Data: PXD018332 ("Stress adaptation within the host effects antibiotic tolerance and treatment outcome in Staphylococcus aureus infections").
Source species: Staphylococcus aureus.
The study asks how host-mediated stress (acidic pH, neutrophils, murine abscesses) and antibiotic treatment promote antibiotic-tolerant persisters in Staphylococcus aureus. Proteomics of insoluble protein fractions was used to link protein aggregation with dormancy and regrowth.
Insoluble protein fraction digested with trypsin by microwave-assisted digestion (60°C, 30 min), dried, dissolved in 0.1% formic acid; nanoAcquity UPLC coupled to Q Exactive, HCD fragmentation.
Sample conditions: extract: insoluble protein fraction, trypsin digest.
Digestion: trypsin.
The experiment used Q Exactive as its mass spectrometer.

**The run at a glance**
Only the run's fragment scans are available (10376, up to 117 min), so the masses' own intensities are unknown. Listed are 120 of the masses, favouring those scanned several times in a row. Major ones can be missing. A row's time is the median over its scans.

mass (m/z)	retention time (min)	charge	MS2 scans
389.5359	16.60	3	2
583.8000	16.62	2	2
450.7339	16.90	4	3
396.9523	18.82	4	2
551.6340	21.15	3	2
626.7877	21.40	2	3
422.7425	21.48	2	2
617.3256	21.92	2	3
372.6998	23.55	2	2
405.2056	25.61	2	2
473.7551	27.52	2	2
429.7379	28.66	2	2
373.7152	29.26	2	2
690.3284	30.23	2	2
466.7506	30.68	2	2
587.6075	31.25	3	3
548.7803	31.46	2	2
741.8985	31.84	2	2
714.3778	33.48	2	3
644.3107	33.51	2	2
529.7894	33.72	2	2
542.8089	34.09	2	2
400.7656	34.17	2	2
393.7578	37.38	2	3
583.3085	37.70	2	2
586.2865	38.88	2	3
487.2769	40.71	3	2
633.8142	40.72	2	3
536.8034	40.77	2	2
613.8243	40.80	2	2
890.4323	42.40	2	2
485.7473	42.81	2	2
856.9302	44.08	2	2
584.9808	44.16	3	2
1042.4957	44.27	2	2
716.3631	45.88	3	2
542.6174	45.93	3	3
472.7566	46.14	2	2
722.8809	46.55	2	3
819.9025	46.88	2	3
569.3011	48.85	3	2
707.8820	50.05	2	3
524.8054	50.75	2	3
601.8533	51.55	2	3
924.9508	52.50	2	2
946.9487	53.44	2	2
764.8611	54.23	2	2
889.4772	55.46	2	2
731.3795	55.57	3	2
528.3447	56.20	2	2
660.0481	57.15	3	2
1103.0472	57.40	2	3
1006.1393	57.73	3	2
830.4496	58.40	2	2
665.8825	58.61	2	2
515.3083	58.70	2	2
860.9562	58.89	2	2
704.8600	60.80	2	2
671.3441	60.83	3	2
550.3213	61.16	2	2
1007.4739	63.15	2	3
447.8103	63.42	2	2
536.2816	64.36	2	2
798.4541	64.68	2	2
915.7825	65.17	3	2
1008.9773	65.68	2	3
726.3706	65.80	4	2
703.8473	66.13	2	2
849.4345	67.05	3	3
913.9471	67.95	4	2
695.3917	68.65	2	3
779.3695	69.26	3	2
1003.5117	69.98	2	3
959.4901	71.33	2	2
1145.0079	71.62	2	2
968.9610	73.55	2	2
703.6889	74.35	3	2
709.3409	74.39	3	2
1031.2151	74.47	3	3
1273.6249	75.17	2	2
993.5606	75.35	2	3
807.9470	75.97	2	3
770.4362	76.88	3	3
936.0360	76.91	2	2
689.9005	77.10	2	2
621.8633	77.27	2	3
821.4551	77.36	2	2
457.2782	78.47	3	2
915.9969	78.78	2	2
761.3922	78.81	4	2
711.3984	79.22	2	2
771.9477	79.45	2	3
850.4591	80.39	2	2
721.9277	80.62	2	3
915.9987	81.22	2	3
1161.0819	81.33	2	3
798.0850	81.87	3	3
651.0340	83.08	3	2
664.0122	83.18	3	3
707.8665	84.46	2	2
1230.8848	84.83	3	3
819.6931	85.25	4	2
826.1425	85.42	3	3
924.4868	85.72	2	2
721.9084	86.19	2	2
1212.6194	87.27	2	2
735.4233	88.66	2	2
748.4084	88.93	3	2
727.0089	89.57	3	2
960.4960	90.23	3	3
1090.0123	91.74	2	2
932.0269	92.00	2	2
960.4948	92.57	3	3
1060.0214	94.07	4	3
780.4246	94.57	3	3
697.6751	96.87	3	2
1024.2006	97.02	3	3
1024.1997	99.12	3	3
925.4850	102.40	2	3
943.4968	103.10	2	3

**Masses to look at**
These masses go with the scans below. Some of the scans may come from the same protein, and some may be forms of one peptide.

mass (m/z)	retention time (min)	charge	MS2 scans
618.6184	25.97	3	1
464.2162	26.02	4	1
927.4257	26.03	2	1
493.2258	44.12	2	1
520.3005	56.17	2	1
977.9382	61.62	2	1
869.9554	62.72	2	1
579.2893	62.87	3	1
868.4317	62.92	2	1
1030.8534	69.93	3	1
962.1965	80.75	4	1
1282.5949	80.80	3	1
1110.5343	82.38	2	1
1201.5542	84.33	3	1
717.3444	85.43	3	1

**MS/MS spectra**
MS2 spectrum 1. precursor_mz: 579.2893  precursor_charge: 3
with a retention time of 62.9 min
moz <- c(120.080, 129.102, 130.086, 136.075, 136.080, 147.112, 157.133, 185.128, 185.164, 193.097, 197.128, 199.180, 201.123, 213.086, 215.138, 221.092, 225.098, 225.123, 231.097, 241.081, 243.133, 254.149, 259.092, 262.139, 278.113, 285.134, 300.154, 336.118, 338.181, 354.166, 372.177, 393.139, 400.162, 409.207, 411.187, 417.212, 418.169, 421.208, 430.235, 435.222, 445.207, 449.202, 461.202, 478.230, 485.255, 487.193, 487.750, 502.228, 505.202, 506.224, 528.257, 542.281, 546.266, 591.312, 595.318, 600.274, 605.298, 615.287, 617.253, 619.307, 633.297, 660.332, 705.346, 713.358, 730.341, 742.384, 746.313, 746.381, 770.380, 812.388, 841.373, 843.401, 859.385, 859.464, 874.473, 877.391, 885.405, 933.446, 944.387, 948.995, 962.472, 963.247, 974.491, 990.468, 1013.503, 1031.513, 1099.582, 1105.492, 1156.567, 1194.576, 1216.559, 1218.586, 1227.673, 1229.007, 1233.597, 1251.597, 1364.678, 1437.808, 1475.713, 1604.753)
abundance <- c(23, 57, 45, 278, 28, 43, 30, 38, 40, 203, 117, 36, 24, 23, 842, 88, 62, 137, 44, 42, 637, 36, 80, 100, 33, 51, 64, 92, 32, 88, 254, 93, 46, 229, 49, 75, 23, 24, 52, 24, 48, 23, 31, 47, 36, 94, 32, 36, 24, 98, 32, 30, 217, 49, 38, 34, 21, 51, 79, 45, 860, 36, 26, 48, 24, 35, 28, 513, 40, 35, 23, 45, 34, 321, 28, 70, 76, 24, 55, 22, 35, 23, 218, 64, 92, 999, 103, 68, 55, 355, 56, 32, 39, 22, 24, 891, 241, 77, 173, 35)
Plausible peptides:
1) LEELGYGDLISHFDK: almost certain, 99%
Identified fragments:
| m/z | ion |
|---|---|
| 120.080 | F immonium |
| 129.102 | y1-H2O |
| 130.086 | y1-NH3 |
| 136.075 | Y immonium |
| 147.112 | y1 |
| 193.097 | internal-GY-CO |
| 201.123 | internal-IS |
| 215.138 | a2 |
| 221.092 | internal-GY |
| 225.098 | internal-SH |
| 225.123 | b2-H2O |
| 231.097 | internal-EE-CO |
| 241.081 | internal-EE-H2O |
| 243.133 | b2 |
| 259.092 | internal-EE |
| 262.139 | y2 |
| 278.113 | internal-GYG |
| 285.134 | internal-HF |
| 300.154 | internal-ELG |
| 336.118 | internal-YGD |
| 338.181 | internal-ISH |
| 354.166 | b3-H2O |
| 372.177 | b3 |
| 393.139 | internal-GYGD |
| 400.162 | internal-HFD |
| 409.207 | y3 |
| 430.235 | y7 2+ |
| 449.202 | internal-YGDL |
| 485.255 | b4 |
| 487.193 | internal-SHFD |
| 487.750 | y8 2+ |
| 528.257 | y4-H2O |
| 542.281 | b5 |
| 546.266 | y4 |
| 615.287 | y5-H2O |
| 633.297 | y5 |
| 705.346 | b6 |
| 746.381 | y6 |
| 859.385 | b8-H2O |
| 859.464 | y7 |
| 877.391 | b8 |
| 974.491 | y8 |
| 990.468 | b9 |
| 1013.503 | y9-H2O |
| 1031.513 | y9 |
| 1194.576 | y10 |
| 1233.597 | y11-H2O |
| 1251.597 | y11 |
| 1364.678 | y12 |
| 1475.713 | y13-H2O |
| 1604.753 | y14-H2O |

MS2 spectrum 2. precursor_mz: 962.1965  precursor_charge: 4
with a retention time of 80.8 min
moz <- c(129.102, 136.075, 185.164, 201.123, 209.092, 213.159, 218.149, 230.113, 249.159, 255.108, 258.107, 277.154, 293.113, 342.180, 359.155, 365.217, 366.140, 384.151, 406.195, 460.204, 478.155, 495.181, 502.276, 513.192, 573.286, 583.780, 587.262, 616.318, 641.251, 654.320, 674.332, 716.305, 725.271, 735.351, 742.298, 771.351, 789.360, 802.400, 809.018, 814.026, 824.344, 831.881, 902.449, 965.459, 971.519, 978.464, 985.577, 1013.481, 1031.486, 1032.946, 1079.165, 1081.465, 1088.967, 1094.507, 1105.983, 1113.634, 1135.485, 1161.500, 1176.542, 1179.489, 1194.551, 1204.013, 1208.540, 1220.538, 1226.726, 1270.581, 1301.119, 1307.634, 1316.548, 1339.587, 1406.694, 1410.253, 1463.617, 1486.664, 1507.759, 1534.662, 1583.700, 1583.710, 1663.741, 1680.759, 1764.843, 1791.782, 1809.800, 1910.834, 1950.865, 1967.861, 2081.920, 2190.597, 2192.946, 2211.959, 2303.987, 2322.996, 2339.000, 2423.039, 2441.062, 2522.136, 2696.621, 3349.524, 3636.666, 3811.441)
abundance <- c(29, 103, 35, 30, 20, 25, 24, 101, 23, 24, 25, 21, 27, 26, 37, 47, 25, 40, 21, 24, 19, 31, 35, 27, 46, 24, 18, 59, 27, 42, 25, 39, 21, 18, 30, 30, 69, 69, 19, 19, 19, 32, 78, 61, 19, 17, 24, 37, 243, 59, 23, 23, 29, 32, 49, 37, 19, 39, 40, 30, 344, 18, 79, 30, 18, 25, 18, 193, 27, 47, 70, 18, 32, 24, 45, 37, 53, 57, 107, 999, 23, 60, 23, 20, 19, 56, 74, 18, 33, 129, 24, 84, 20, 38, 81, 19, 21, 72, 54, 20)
Plausible peptides:
1) DKSELTDIEYIVTQENGTEPPFMNEYWNHFAK: almost certain, 99%
Identified fragments:
| m/z | ion |
|---|---|
| 129.102 | y1-H2O |
| 136.075 | Y immonium |
| 185.164 | internal-IV-CO |
| 201.123 | y2-NH3 |
| 213.159 | internal-IV |
| 218.149 | y2 |
| 230.113 | internal-TQ |
| 249.159 | internal-YI-CO |
| 258.107 | internal-QE |
| 277.154 | internal-YI |
| 293.113 | internal-EY |
| 342.180 | internal-PPF |
| 359.155 | internal-TQE |
| 365.217 | y3 |
| 406.195 | internal-IEY |
| 460.204 | b4 |
| 502.276 | y4 |
| 573.286 | b5 |
| 587.262 | internal-PPFMN |
| 616.318 | y5 |
| 654.320 | b11 2+ |
| 674.332 | b6 |
| 716.305 | internal-PPFMNE |
| 771.351 | b7-H2O |
| 789.360 | b7 |
| 802.400 | y6 |
| 814.026 | y20 3+ |
| 831.881 | y13-H2O 2+ |
| 902.449 | b8 |
| 965.459 | y7 |
| 1013.481 | b9-H2O |
| 1031.486 | b9 |
| 1032.946 | y17-NH3 2+ |
| 1094.507 | y8 |
| 1105.983 | y18 2+ |
| 1161.500 | y19-NH3 2+ |
| 1176.542 | b10-H2O |
| 1194.551 | b10 |
| 1208.540 | y9 |
| 1220.538 | y20 2+ |
| 1307.634 | b11 |
| 1339.587 | y10 |
| 1406.694 | b12 |
| 1486.664 | y11 |
| 1507.759 | b13 |
| 1583.710 | y12 |
| 1663.741 | y13-NH3 |
| 1680.759 | y13 |
| 1764.843 | b15 |
| 1791.782 | y14-H2O |
| 1809.800 | y14 |
| 1910.834 | y15 |
| 1950.865 | y16-NH3 |
| 1967.861 | y16 |
| 2081.920 | y17 |
| 2192.946 | y18-H2O |
| 2339.000 | y19 |
| 2423.039 | y20-NH3 |

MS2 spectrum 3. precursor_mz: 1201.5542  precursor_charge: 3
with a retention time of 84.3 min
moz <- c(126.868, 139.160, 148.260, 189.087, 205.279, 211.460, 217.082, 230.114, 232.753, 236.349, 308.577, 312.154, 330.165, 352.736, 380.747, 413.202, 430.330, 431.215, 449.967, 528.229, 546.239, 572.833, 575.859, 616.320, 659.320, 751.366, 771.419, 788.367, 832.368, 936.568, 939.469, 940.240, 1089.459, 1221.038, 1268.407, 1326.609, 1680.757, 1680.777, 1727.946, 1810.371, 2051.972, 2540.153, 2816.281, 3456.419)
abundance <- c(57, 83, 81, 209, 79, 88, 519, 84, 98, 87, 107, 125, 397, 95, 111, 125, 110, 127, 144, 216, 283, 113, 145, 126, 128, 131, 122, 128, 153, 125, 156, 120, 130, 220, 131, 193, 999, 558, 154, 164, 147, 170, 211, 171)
Against scan 2, the neutral mass is about 243.12 Da lighter. Shared peaks include that scan's y5 and y13. Shifted by that mass: scan 2's b4 to 217.082 (b2 here), b5 to 330.165 (b3 here), b6 to 431.215 (b4 here), b7 to 546.239 (b5 here), b8 to 659.320 (b6 here).
Plausible peptides:
1) SELTDIEYIVTQENGTEPPFMNEYWNHFAK: highly likely, 90%
Identified fragments:
| m/z | ion |
|---|---|
| 189.087 | a2 |
| 217.082 | b2 |
| 230.114 | internal-TQ |
| 312.154 | b3-H2O |
| 330.165 | b3 |
| 413.202 | b4-H2O |
| 431.215 | b4 |
| 528.229 | b5-H2O |
| 546.239 | b5 |
| 616.320 | y5 |
| 659.320 | b6 |
| 788.367 | b7 |
| 832.368 | y13-NH3 2+ |
| 1326.609 | y22 2+ |
| 1680.757 | y13 |

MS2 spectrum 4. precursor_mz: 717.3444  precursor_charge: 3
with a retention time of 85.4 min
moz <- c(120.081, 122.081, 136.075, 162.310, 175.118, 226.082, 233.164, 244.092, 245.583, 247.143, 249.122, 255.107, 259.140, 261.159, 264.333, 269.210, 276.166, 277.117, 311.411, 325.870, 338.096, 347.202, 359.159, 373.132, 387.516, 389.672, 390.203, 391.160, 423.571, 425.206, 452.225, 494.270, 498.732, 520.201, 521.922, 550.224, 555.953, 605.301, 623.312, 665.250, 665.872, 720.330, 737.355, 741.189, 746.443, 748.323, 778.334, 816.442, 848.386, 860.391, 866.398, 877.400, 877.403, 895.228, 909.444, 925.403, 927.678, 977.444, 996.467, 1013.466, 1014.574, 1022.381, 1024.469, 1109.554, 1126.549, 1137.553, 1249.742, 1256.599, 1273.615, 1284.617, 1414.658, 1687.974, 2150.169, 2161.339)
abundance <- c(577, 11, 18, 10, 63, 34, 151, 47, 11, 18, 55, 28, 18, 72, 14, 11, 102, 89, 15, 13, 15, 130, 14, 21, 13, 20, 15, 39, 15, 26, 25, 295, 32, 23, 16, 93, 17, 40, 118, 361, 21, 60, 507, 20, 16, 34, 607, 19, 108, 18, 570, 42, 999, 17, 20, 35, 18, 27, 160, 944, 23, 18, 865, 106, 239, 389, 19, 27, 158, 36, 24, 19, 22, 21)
Plausible peptides:
1) DRYDDLVFLFENEFATR: almost certain, 99%
Identified fragments:
| m/z | ion |
|---|---|
| 120.081 | F immonium |
| 136.075 | Y immonium |
| 175.118 | y1 |
| 226.082 | internal-EN-H2O |
| 233.164 | internal-FL-CO |
| 244.092 | internal-EN |
| 247.143 | internal-VF |
| 249.122 | internal-FE-CO |
| 255.107 | b2-NH3 |
| 259.140 | y2-NH3 |
| 261.159 | internal-FL |
| 276.166 | y2 |
| 277.117 | internal-FE |
| 347.202 | y3 |
| 373.132 | internal-ENE |
| 389.672 | b6 2+ |
| 390.203 | internal-LFE |
| 391.160 | internal-FEN |
| 494.270 | y4 |
| 520.201 | internal-FENE |
| 550.224 | b4 |
| 605.301 | y5-H2O |
| 623.312 | y5 |
| 665.250 | b5 |
| 720.330 | y6-NH3 |
| 737.355 | y6 |
| 778.334 | b6 |
| 848.386 | y7-H2O |
| 866.398 | y7 |
| 877.403 | b7 |
| 1013.466 | y8 |
| 1024.469 | b8 |
| 1109.554 | a9 |
| 1126.549 | y9 |
| 1137.553 | b9 |
| 1256.599 | y10-NH3 |
| 1273.615 | y10 |
| 1284.617 | b10 |

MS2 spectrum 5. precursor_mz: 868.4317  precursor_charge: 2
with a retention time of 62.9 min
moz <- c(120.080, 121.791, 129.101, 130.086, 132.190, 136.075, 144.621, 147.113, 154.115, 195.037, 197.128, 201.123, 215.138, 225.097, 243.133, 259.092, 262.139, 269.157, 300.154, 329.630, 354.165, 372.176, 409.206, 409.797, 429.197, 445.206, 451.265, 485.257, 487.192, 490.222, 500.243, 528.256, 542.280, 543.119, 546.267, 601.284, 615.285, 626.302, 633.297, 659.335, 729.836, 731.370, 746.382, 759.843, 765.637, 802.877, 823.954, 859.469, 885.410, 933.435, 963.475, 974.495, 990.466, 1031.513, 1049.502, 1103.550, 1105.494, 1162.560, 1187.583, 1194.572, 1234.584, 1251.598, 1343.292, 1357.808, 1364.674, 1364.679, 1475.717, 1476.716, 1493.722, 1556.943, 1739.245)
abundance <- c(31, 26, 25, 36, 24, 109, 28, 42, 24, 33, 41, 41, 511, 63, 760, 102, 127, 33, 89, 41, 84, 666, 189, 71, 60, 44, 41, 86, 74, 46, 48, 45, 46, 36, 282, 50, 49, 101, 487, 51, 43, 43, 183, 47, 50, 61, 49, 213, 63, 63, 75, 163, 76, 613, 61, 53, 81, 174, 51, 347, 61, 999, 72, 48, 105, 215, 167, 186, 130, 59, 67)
The same neutral mass as scan 1, in a different charge state and at about the same time. Recurring here: that scan's y5, y6, y7, y8, y9, y10, y11 and y12.
Plausible peptides:
1) LEELGYGDLISHFDK: almost certain, 99%
Identified fragments:
| m/z | ion |
|---|---|
| 120.080 | F immonium |
| 129.101 | y1-H2O |
| 130.086 | y1-NH3 |
| 136.075 | Y immonium |
| 147.113 | y1 |
| 201.123 | internal-IS |
| 215.138 | a2 |
| 225.097 | internal-SH |
| 243.133 | b2 |
| 259.092 | internal-EE |
| 262.139 | y2 |
| 300.154 | internal-ELG |
| 354.165 | b3-H2O |
| 372.176 | b3 |
| 409.206 | y3 |
| 429.197 | internal-EELG |
| 451.265 | internal-LISH |
| 485.257 | b4 |
| 487.192 | internal-SHFD |
| 528.256 | y4-H2O |
| 542.280 | b5 |
| 546.267 | y4 |
| 615.285 | y5-H2O |
| 626.302 | y11 2+ |
| 633.297 | y5 |
| 746.382 | y6 |
| 802.877 | y14-H2O 2+ |
| 859.469 | y7 |
| 974.495 | y8 |
| 990.466 | b9 |
| 1031.513 | y9 |
| 1103.550 | b10 |
| 1194.572 | y10 |
| 1251.598 | y11 |
| 1364.679 | y12 |
| 1475.717 | y13-H2O |
| 1476.716 | y13-H2O 13C |
| 1493.722 | y13 |

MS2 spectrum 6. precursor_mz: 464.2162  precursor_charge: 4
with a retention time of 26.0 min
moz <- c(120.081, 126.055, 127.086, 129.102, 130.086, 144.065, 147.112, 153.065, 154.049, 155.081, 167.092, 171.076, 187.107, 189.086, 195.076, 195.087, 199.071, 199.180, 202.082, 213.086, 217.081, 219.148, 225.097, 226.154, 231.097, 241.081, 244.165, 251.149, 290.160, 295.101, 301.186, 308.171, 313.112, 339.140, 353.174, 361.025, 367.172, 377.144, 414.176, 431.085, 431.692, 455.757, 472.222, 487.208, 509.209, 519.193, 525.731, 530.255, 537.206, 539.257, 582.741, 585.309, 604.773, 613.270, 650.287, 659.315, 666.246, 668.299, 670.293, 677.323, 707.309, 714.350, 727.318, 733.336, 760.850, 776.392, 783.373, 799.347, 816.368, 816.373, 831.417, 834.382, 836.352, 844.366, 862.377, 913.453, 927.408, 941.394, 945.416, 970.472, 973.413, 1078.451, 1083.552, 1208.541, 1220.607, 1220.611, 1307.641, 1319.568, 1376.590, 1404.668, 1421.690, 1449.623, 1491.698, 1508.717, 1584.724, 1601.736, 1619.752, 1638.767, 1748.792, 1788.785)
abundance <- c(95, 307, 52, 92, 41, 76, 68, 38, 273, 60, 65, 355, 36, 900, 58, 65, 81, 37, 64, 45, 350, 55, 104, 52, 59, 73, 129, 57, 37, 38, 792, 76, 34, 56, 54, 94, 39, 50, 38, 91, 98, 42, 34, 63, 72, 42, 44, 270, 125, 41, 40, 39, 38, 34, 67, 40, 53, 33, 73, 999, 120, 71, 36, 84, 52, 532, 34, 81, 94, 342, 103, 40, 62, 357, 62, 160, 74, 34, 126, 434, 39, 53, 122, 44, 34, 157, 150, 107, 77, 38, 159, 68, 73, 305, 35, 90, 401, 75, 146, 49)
Plausible peptides:
1) SEESNSHLGHVFNDGPK: almost certain, 99%
Identified fragments:
| m/z | ion |
|---|---|
| 120.081 | F immonium |
| 127.086 | internal-GP-CO |
| 129.102 | y1-H2O |
| 130.086 | y1-NH3 |
| 147.112 | y1 |
| 155.081 | internal-GP |
| 167.092 | internal-GH-CO |
| 189.086 | a2 |
| 195.087 | internal-GH |
| 199.071 | b2-H2O |
| 202.082 | internal-SN |
| 217.081 | b2 |
| 225.097 | internal-SH |
| 226.154 | y2-H2O |
| 244.165 | y2 |
| 251.149 | internal-HL |
| 301.186 | y3 |
| 308.171 | internal-HLG |
| 339.140 | internal-NSH |
| 377.144 | b7-H2O 2+ |
| 530.255 | y5 |
| 659.315 | y6-H2O |
| 677.323 | y6 |
| 776.392 | y7 |
| 913.453 | y8 |
| 941.394 | b9 |
| 970.472 | y9 |
| 1078.451 | b10 |
| 1083.552 | y10 |
| 1220.611 | y11 |
| 1307.641 | y12 |
| 1404.668 | y13-NH3 |
| 1421.690 | y13 |
| 1491.698 | y14-NH3 |
| 1508.717 | y14 |
| 1619.752 | y15-H2O |
| 1748.792 | y16-H2O |

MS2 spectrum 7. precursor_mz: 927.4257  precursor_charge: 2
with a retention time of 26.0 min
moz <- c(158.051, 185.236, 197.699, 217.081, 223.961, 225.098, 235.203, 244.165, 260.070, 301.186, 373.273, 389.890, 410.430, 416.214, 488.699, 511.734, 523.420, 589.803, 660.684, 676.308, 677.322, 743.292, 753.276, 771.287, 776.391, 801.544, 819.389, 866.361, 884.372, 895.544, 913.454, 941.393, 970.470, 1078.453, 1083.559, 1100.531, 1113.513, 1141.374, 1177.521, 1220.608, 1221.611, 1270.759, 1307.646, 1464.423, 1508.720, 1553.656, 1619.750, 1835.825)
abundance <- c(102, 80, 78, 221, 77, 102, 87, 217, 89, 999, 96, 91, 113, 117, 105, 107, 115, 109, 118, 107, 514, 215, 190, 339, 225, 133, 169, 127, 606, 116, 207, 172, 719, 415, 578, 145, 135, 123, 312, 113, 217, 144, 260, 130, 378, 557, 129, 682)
Same neutral mass as scan 6, at another charge and at about the same time. Recurring here: scan 6's y6, y7, y8, y9, y10, y11, y12 and y14.
Plausible peptides:
1) SEESNSHLGHVFNDGPK: almost certain, 99%
Identified fragments:
| m/z | ion |
|---|---|
| 217.081 | b2 |
| 225.098 | internal-SH |
| 244.165 | y2 |
| 301.186 | y3 |
| 416.214 | y4 |
| 677.322 | y6 |
| 743.292 | a7 |
| 753.276 | b7-H2O |
| 771.287 | b7 |
| 776.391 | y7 |
| 819.389 | y15 2+ |
| 866.361 | b8-H2O |
| 884.372 | b8 |
| 913.454 | y8 |
| 941.393 | b9 |
| 970.470 | y9 |
| 1078.453 | b10 |
| 1083.559 | y10 |
| 1177.521 | b11 |
| 1220.608 | y11 |
| 1307.646 | y12 |
| 1508.720 | y14 |
| 1553.656 | b14 |
| 1619.750 | y15-H2O |

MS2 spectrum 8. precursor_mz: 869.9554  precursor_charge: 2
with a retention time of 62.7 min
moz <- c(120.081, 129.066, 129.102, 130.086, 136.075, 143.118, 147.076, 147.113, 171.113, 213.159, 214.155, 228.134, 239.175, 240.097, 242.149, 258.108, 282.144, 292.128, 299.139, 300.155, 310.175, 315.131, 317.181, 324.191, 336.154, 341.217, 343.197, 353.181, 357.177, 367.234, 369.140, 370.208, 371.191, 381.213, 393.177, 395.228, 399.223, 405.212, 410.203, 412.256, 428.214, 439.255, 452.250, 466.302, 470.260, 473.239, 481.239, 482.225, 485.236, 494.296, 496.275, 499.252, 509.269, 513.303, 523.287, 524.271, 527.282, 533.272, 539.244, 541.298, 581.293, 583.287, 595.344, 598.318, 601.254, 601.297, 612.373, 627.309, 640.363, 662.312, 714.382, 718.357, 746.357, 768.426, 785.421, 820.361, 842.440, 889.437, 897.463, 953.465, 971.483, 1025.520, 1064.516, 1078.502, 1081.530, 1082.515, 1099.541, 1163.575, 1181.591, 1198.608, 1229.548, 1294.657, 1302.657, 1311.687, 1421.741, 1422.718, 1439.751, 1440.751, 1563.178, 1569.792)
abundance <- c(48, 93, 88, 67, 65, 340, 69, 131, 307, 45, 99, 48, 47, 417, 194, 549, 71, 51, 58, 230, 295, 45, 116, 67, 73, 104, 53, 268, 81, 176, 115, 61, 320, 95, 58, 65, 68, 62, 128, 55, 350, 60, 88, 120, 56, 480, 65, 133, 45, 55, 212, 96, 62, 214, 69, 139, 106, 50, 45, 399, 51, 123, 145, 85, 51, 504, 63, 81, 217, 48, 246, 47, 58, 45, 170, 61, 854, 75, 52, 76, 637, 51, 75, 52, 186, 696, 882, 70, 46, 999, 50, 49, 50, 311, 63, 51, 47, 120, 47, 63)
Plausible peptides:
1) GIEQLVQEGAIQYYK: almost certain, 99%
Identified fragments:
| m/z | ion |
|---|---|
| 129.066 | internal-GA |
| 129.102 | y1-H2O |
| 130.086 | y1-NH3 |
| 136.075 | Y immonium |
| 143.118 | a2 |
| 147.113 | y1 |
| 171.113 | b2 |
| 213.159 | internal-LV |
| 214.155 | internal-QL-CO |
| 228.134 | internal-VQ |
| 240.097 | internal-EQ-H2O |
| 242.149 | internal-QL |
| 258.108 | internal-EQ |
| 282.144 | b3-H2O |
| 292.128 | internal-QY |
| 300.155 | b3 |
| 310.175 | y2 |
| 315.131 | internal-QEG |
| 341.217 | internal-QLV |
| 353.181 | internal-IEQ-H2O |
| 357.177 | internal-VQE |
| 370.208 | internal-GAIQ |
| 371.191 | internal-IEQ |
| 405.212 | internal-IQY |
| 410.203 | b4-H2O |
| 428.214 | b4 |
| 470.260 | internal-EQLV |
| 473.239 | y3 |
| 513.303 | a5 |
| 523.287 | b5-H2O |
| 524.271 | b5-NH3 |
| 541.298 | b5 |
| 583.287 | y4-H2O |
| 601.297 | y4 |
| 612.373 | a6 |
| 640.363 | b6 |
| 714.382 | y5 |
| 768.426 | b7 |
| 785.421 | y6 |
| 842.440 | y7 |
| 897.463 | b8 |
| 953.465 | y8-H2O |
| 971.483 | y8 |
| 1025.520 | b10 |
| 1081.530 | y9-H2O |
| 1082.515 | y9-NH3 |
| 1099.541 | y9 |
| 1181.591 | y10-NH3 |
| 1198.608 | y10 |
| 1294.657 | y11-NH3 |
| 1311.687 | y11 |
| 1421.741 | y12-H2O |
| 1422.718 | y12-NH3 |
| 1439.751 | y12 |

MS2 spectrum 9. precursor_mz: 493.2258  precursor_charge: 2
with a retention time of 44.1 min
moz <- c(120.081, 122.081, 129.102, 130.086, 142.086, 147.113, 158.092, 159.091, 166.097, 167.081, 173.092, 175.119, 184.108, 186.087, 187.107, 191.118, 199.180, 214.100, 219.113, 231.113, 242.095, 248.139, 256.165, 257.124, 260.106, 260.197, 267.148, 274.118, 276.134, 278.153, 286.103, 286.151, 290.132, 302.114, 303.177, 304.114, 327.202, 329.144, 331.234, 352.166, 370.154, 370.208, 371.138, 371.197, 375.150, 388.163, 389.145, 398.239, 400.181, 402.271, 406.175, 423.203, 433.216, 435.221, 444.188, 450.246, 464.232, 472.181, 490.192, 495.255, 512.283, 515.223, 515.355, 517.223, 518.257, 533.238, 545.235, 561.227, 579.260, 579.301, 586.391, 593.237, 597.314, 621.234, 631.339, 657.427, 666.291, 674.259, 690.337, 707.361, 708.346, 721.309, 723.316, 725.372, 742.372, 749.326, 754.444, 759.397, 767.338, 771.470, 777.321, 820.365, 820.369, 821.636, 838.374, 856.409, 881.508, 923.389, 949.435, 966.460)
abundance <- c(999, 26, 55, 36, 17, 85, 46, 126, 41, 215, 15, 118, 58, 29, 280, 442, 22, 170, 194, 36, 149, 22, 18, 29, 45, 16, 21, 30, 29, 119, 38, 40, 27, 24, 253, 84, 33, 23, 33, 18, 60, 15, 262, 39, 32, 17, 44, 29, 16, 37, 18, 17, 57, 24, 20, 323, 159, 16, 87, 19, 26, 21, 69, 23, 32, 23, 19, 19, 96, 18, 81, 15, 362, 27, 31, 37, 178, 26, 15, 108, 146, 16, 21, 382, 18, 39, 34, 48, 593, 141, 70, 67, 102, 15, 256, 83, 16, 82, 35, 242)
Plausible peptides:
1) FATSDWMK: almost certain, 99%
Identified fragments:
| m/z | ion |
|---|---|
| 120.081 | F immonium |
| 129.102 | y1-H2O |
| 130.086 | y1-NH3 |
| 147.113 | y1 |
| 159.091 | W immonium |
| 191.118 | a2 |
| 219.113 | b2 |
| 278.153 | y2 |
| 286.103 | internal-TSD-H2O |
| 290.132 | y4 2+ |
| 304.114 | internal-TSD |
| 375.150 | internal-ATSD |
| 389.145 | internal-SDW |
| 464.232 | y3 |
| 490.192 | internal-TSDW |
| 579.260 | y4 |
| 666.291 | y5 |
| 749.326 | y6-H2O |
| 767.338 | y6 |
| 820.365 | y7-H2O |
| 838.374 | y7 |
Probably mixed in: QMQFFGAR (2+, m/z 492.74): y1 175.119, b2 260.106, y3 303.177, b3 388.163, y4 450.246, y5 597.314, y6 725.372, y7 856.409

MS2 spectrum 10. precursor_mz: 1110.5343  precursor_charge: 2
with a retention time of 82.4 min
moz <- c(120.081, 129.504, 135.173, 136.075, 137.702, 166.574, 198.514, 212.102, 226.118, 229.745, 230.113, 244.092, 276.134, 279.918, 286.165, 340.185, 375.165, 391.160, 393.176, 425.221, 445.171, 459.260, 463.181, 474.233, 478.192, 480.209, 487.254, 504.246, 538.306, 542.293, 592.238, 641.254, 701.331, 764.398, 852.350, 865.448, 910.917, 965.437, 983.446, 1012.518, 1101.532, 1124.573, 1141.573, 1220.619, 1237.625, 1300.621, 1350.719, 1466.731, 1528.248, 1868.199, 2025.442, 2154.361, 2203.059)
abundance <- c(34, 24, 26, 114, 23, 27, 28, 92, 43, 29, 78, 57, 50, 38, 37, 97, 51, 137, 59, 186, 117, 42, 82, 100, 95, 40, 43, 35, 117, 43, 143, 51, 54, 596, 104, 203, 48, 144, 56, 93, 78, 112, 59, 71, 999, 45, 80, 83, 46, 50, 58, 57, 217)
Plausible peptides:
1) QTYSFQDLPQFTPEIFMK: almost certain, 99%
Identified fragments:
| m/z | ion |
|---|---|
| 120.081 | F immonium |
| 136.075 | Y immonium |
| 212.102 | b2-H2O |
| 226.118 | internal-PQ |
| 230.113 | b2 |
| 244.092 | internal-QD |
| 276.134 | internal-FQ |
| 340.185 | internal-PEI |
| 375.165 | b3-H2O |
| 391.160 | internal-FQD |
| 393.176 | b3 |
| 425.221 | y3 |
| 463.181 | b4-NH3 |
| 474.233 | internal-PQFT |
| 478.192 | internal-SFQD |
| 480.209 | b4 |
| 487.254 | internal-PEIF |
| 504.246 | internal-FQDL |
| 538.306 | y4 |
| 764.398 | y6 |
| 852.350 | b7-H2O |
| 865.448 | y7 |
| 965.437 | b8-H2O |
| 983.446 | b8 |
| 1012.518 | y8 |
| 1101.532 | prec-H2O 2+ |
| 1237.625 | y10 |
| 1350.719 | y11 |

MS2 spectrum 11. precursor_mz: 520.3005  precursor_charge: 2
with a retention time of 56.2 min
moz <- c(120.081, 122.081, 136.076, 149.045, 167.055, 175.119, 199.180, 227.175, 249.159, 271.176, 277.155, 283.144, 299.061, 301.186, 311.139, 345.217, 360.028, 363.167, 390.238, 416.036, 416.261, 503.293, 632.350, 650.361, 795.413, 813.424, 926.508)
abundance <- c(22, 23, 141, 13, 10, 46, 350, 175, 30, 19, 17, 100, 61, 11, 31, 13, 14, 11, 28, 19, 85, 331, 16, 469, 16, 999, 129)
Plausible peptides:
1) LLYFSGAIR: almost certain, 99%
Identified fragments:
| m/z | ion |
|---|---|
| 120.081 | F immonium |
| 136.076 | Y immonium |
| 175.119 | y1 |
| 199.180 | a2 |
| 227.175 | b2 |
| 249.159 | internal-LY-CO |
| 271.176 | y2-NH3 |
| 277.155 | internal-LY |
| 283.144 | internal-YF-CO |
| 311.139 | internal-YF |
| 363.167 | internal-FSGA |
| 390.238 | b3 |
| 416.261 | y4 |
| 503.293 | y5 |
| 632.350 | y6-H2O |
| 650.361 | y6 |
| 795.413 | y7-H2O |
| 813.424 | y7 |
| 926.508 | y8 |

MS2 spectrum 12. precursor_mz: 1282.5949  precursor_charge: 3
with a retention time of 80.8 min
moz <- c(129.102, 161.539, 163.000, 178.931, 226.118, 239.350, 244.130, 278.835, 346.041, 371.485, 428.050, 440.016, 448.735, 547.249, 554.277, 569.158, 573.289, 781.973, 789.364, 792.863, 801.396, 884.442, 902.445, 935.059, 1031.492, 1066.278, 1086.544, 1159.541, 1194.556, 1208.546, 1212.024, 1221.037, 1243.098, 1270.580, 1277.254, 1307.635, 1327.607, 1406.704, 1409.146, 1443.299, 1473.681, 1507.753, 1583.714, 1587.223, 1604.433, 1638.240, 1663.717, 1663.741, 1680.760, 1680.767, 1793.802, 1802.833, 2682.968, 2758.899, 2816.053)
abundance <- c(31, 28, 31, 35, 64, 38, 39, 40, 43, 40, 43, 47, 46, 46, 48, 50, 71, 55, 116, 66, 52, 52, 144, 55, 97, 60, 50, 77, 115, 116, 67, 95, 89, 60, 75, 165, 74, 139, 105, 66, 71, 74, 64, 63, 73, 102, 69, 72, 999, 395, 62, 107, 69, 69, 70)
Same neutral mass as scan 2, in a different charge state and at about the same time. Recurring here: that scan's b9, b10, b11, b12, b13, y9, y12 and y13.
Plausible peptides:
1) DKSELTDIEYIVTQENGTEPPFMNEYWNHFAK: highly likely, 90%
Identified fragments:
| m/z | ion |
|---|---|
| 129.102 | y1-H2O |
| 226.118 | b2-H2O |
| 244.130 | b2 |
| 573.289 | b5 |
| 789.364 | b7 |
| 884.442 | b8-H2O |
| 902.445 | b8 |
| 1031.492 | b9 |
| 1194.556 | b10 |
| 1208.546 | y9 |
| 1212.024 | y20-NH3 2+ |
| 1307.635 | b11 |
| 1406.704 | b12 |
| 1507.753 | b13 |
| 1583.714 | y12 |
| 1663.741 | y13-NH3 |
| 1680.760 | y13 |

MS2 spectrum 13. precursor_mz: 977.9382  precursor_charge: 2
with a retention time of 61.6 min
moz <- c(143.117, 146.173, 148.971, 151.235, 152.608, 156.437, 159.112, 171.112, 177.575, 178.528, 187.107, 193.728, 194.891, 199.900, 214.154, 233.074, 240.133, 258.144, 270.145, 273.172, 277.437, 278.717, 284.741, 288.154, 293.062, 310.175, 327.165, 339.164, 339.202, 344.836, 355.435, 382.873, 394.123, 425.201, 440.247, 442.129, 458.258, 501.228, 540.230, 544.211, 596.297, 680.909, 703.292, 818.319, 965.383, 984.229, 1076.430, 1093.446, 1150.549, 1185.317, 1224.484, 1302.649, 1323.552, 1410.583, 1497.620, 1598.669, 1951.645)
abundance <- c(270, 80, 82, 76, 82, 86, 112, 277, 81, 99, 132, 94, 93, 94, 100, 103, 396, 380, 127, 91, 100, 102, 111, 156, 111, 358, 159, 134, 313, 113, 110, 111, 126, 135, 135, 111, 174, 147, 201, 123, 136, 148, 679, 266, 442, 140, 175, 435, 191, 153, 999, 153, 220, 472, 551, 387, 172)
Plausible peptides:
1) GISVTSSVMQFDYDDYK: almost certain, 99%
Identified fragments:
| m/z | ion |
|---|---|
| 143.117 | a2 |
| 159.112 | internal-SV-CO |
| 171.112 | b2 |
| 187.107 | internal-SV |
| 240.133 | b3-H2O |
| 258.144 | b3 |
| 270.145 | internal-SVT-H2O |
| 288.154 | internal-SVT |
| 310.175 | y2 |
| 339.202 | b4-H2O |
| 394.123 | internal-DYD |
| 425.201 | y3 |
| 440.247 | b5-H2O |
| 458.258 | b5 |
| 540.230 | y4 |
| 703.292 | y5 |
| 818.319 | y6 |
| 965.383 | y7 |
| 1093.446 | y8 |
| 1224.484 | y9 |
| 1323.552 | y10 |
| 1410.583 | y11 |
| 1497.620 | y12 |
| 1598.669 | y13 |

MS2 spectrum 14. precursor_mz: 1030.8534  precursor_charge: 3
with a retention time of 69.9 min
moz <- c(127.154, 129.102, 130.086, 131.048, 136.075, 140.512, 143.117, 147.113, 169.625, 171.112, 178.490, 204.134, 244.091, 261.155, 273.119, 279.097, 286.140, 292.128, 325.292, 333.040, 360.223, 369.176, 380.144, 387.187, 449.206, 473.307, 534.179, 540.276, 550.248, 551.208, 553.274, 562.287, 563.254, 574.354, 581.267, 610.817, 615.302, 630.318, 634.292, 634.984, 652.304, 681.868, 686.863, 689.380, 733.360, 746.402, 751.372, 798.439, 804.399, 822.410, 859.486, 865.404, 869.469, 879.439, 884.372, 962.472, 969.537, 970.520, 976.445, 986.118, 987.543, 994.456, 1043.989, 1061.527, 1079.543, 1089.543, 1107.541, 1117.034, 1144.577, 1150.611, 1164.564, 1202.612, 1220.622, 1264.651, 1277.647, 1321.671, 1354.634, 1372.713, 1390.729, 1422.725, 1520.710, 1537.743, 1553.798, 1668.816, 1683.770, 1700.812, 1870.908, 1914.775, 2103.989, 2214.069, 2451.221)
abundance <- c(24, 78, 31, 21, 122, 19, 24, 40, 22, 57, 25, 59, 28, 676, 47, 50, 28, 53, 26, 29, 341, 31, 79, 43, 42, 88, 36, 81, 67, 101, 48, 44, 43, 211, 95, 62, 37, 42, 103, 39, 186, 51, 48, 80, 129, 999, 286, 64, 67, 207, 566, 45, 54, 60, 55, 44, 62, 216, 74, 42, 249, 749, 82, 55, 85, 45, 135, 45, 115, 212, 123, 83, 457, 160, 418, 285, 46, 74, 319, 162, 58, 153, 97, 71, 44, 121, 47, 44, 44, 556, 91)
Plausible peptides:
1) ETVNHAVAGDIIGLYDTGNYQIGDTLVGGK: almost certain, 99%
Identified fragments:
| m/z | ion |
|---|---|
| 129.102 | y1-H2O |
| 130.086 | y1-NH3 |
| 136.075 | Y immonium |
| 143.117 | internal-AV-CO |
| 147.113 | y1 |
| 171.112 | internal-AV |
| 204.134 | y2 |
| 244.091 | internal-AGD |
| 261.155 | y3 |
| 273.119 | internal-TGN |
| 279.097 | internal-YD |
| 286.140 | internal-GDI |
| 292.128 | internal-YQ |
| 360.223 | y4 |
| 380.144 | internal-YDT |
| 387.187 | internal-IGDT |
| 473.307 | y5 |
| 553.274 | a5 |
| 563.254 | b5-H2O |
| 574.354 | y6 |
| 581.267 | b5 |
| 610.817 | b12 2+ |
| 630.318 | b13-H2O 2+ |
| 634.292 | b6-H2O |
| 652.304 | b6 |
| 686.863 | b14-H2O 2+ |
| 689.380 | y7 |
| 733.360 | b7-H2O |
| 746.402 | y8 |
| 751.372 | b7 |
| 804.399 | b8-H2O |
| 822.410 | b8 |
| 859.486 | y9 |
| 969.537 | y10-H2O |
| 970.520 | y10-NH3 |
| 976.445 | b10-H2O |
| 987.543 | y10 |
| 994.456 | b10 |
| 1043.989 | b20-NH3 2+ |
| 1079.543 | a11 |
| 1107.541 | b11 |
| 1150.611 | y11 |
| 1164.564 | b22-NH3 2+ |
| 1202.612 | b12-H2O |
| 1220.622 | b12 |
| 1264.651 | y12 |
| 1277.647 | b13 |
| 1321.671 | y13 |
| 1372.713 | b14-H2O |
| 1390.729 | b14 |
| 1422.725 | y14 |
| 1520.710 | y15-NH3 |
| 1537.743 | y15 |
| 1553.798 | b15 |
| 1668.816 | b16 |
| 1683.770 | y16-NH3 |
| 1700.812 | y16 |
| 1870.908 | y18 |
| 2103.989 | b20 |

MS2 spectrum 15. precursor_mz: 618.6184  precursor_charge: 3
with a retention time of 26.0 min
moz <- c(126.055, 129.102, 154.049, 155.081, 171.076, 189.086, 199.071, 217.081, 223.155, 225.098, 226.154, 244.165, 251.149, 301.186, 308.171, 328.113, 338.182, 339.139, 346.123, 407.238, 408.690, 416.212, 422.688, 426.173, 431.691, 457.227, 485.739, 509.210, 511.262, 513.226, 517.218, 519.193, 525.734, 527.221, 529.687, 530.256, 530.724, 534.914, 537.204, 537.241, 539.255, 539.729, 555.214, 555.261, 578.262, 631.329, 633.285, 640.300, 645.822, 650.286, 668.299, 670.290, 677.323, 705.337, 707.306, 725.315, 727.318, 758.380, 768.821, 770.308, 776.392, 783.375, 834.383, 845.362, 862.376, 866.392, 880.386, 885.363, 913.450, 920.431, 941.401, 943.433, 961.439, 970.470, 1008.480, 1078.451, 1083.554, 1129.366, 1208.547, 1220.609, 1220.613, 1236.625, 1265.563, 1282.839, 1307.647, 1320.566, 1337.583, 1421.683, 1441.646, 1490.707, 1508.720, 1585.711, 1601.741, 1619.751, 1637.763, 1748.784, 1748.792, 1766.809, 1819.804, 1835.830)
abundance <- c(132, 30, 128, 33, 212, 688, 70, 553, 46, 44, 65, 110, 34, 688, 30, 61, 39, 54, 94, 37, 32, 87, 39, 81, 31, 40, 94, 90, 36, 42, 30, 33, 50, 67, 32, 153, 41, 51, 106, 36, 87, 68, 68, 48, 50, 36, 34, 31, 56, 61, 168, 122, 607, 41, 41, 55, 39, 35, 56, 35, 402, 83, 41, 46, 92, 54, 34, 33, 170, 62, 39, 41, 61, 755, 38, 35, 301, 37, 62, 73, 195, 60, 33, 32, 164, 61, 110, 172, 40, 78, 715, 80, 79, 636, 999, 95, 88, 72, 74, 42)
The same neutral mass as scan 6, at another charge and at about the same time. The peaks in common include scan 6's y7, y8, y9, y10, y11, y12, y13 and y14.
Plausible peptides:
1) SEESNSHLGHVFNDGPK: almost certain, 99%
Identified fragments:
| m/z | ion |
|---|---|
| 129.102 | y1-H2O |
| 155.081 | internal-GP |
| 189.086 | a2 |
| 199.071 | b2-H2O |
| 217.081 | b2 |
| 223.155 | internal-HL-CO |
| 225.098 | internal-SH |
| 226.154 | y2-H2O |
| 244.165 | y2 |
| 251.149 | internal-HL |
| 301.186 | y3 |
| 308.171 | internal-HLG |
| 328.113 | b3-H2O |
| 338.182 | internal-SHL |
| 339.139 | internal-NSH |
| 346.123 | b3 |
| 407.238 | internal-LGHV |
| 416.212 | y4 |
| 426.173 | internal-SNSH |
| 457.227 | y8 2+ |
| 485.739 | y9 2+ |
| 513.226 | y5-NH3 |
| 530.256 | y5 |
| 530.724 | b10-H2O 2+ |
| 539.729 | b10 2+ |
| 677.323 | y6 |
| 758.380 | y7-H2O |
| 768.821 | b14-NH3 2+ |
| 776.392 | y7 |
| 845.362 | b16-H2O 2+ |
| 913.450 | y8 |
| 941.401 | b9 |
| 970.470 | y9 |
| 1078.451 | b10 |
| 1083.554 | y10 |
| 1220.613 | y11 |
| 1307.647 | y12 |
| 1421.683 | y13 |
| 1490.707 | y14-H2O |
| 1508.720 | y14 |
| 1619.751 | y15-H2O |
| 1637.763 | y15 |
| 1748.792 | y16-H2O |
| 1766.809 | y16 |

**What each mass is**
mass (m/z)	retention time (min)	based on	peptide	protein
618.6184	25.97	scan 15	SEESNSHLGHVFNDGPK	msrB
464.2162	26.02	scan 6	SEESNSHLGHVFNDGPK	msrB
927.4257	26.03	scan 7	SEESNSHLGHVFNDGPK	msrB
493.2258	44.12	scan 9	FATSDWMK	prfC
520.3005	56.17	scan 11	LLYFSGAIR	prfC
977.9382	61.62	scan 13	GISVTSSVMQFDYDDYK	prfC
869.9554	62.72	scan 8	GIEQLVQEGAIQYYK	prfC
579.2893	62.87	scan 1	LEELGYGDLISHFDK	msrB
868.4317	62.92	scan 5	LEELGYGDLISHFDK	msrB
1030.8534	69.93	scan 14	ETVNHAVAGDIIGLYDTGNYQIGDTLVGGK	prfC
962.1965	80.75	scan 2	DKSELTDIEYIVTQENGTEPPFMNEYWNHFAK	msrB
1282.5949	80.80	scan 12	DKSELTDIEYIVTQENGTEPPFMNEYWNHFAK	msrB
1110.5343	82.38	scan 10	QTYSFQDLPQFTPEIFMK	prfC
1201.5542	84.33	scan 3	SELTDIEYIVTQENGTEPPFMNEYWNHFAK	msrB
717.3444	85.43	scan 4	DRYDDLVFLFENEFATR	prfC

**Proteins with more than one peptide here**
- Scans 1, 2, 3, 5, 6, 7, 12 and 15: 4 peptides of Peptide methionine sulfoxide reductase MsrB (msrB, P65451). These scans cover residues 5-36, 90-106 and 128-142 of its 142 residues.
- Scans 4, 8, 9, 10, 11, 13 and 14: 7 peptides of Peptide chain release factor 3 (prfC, Q99V72). These scans cover residues 30-38, 51-58, 64-80, 348-395, 410-424 and 489-505 of its 520 residues.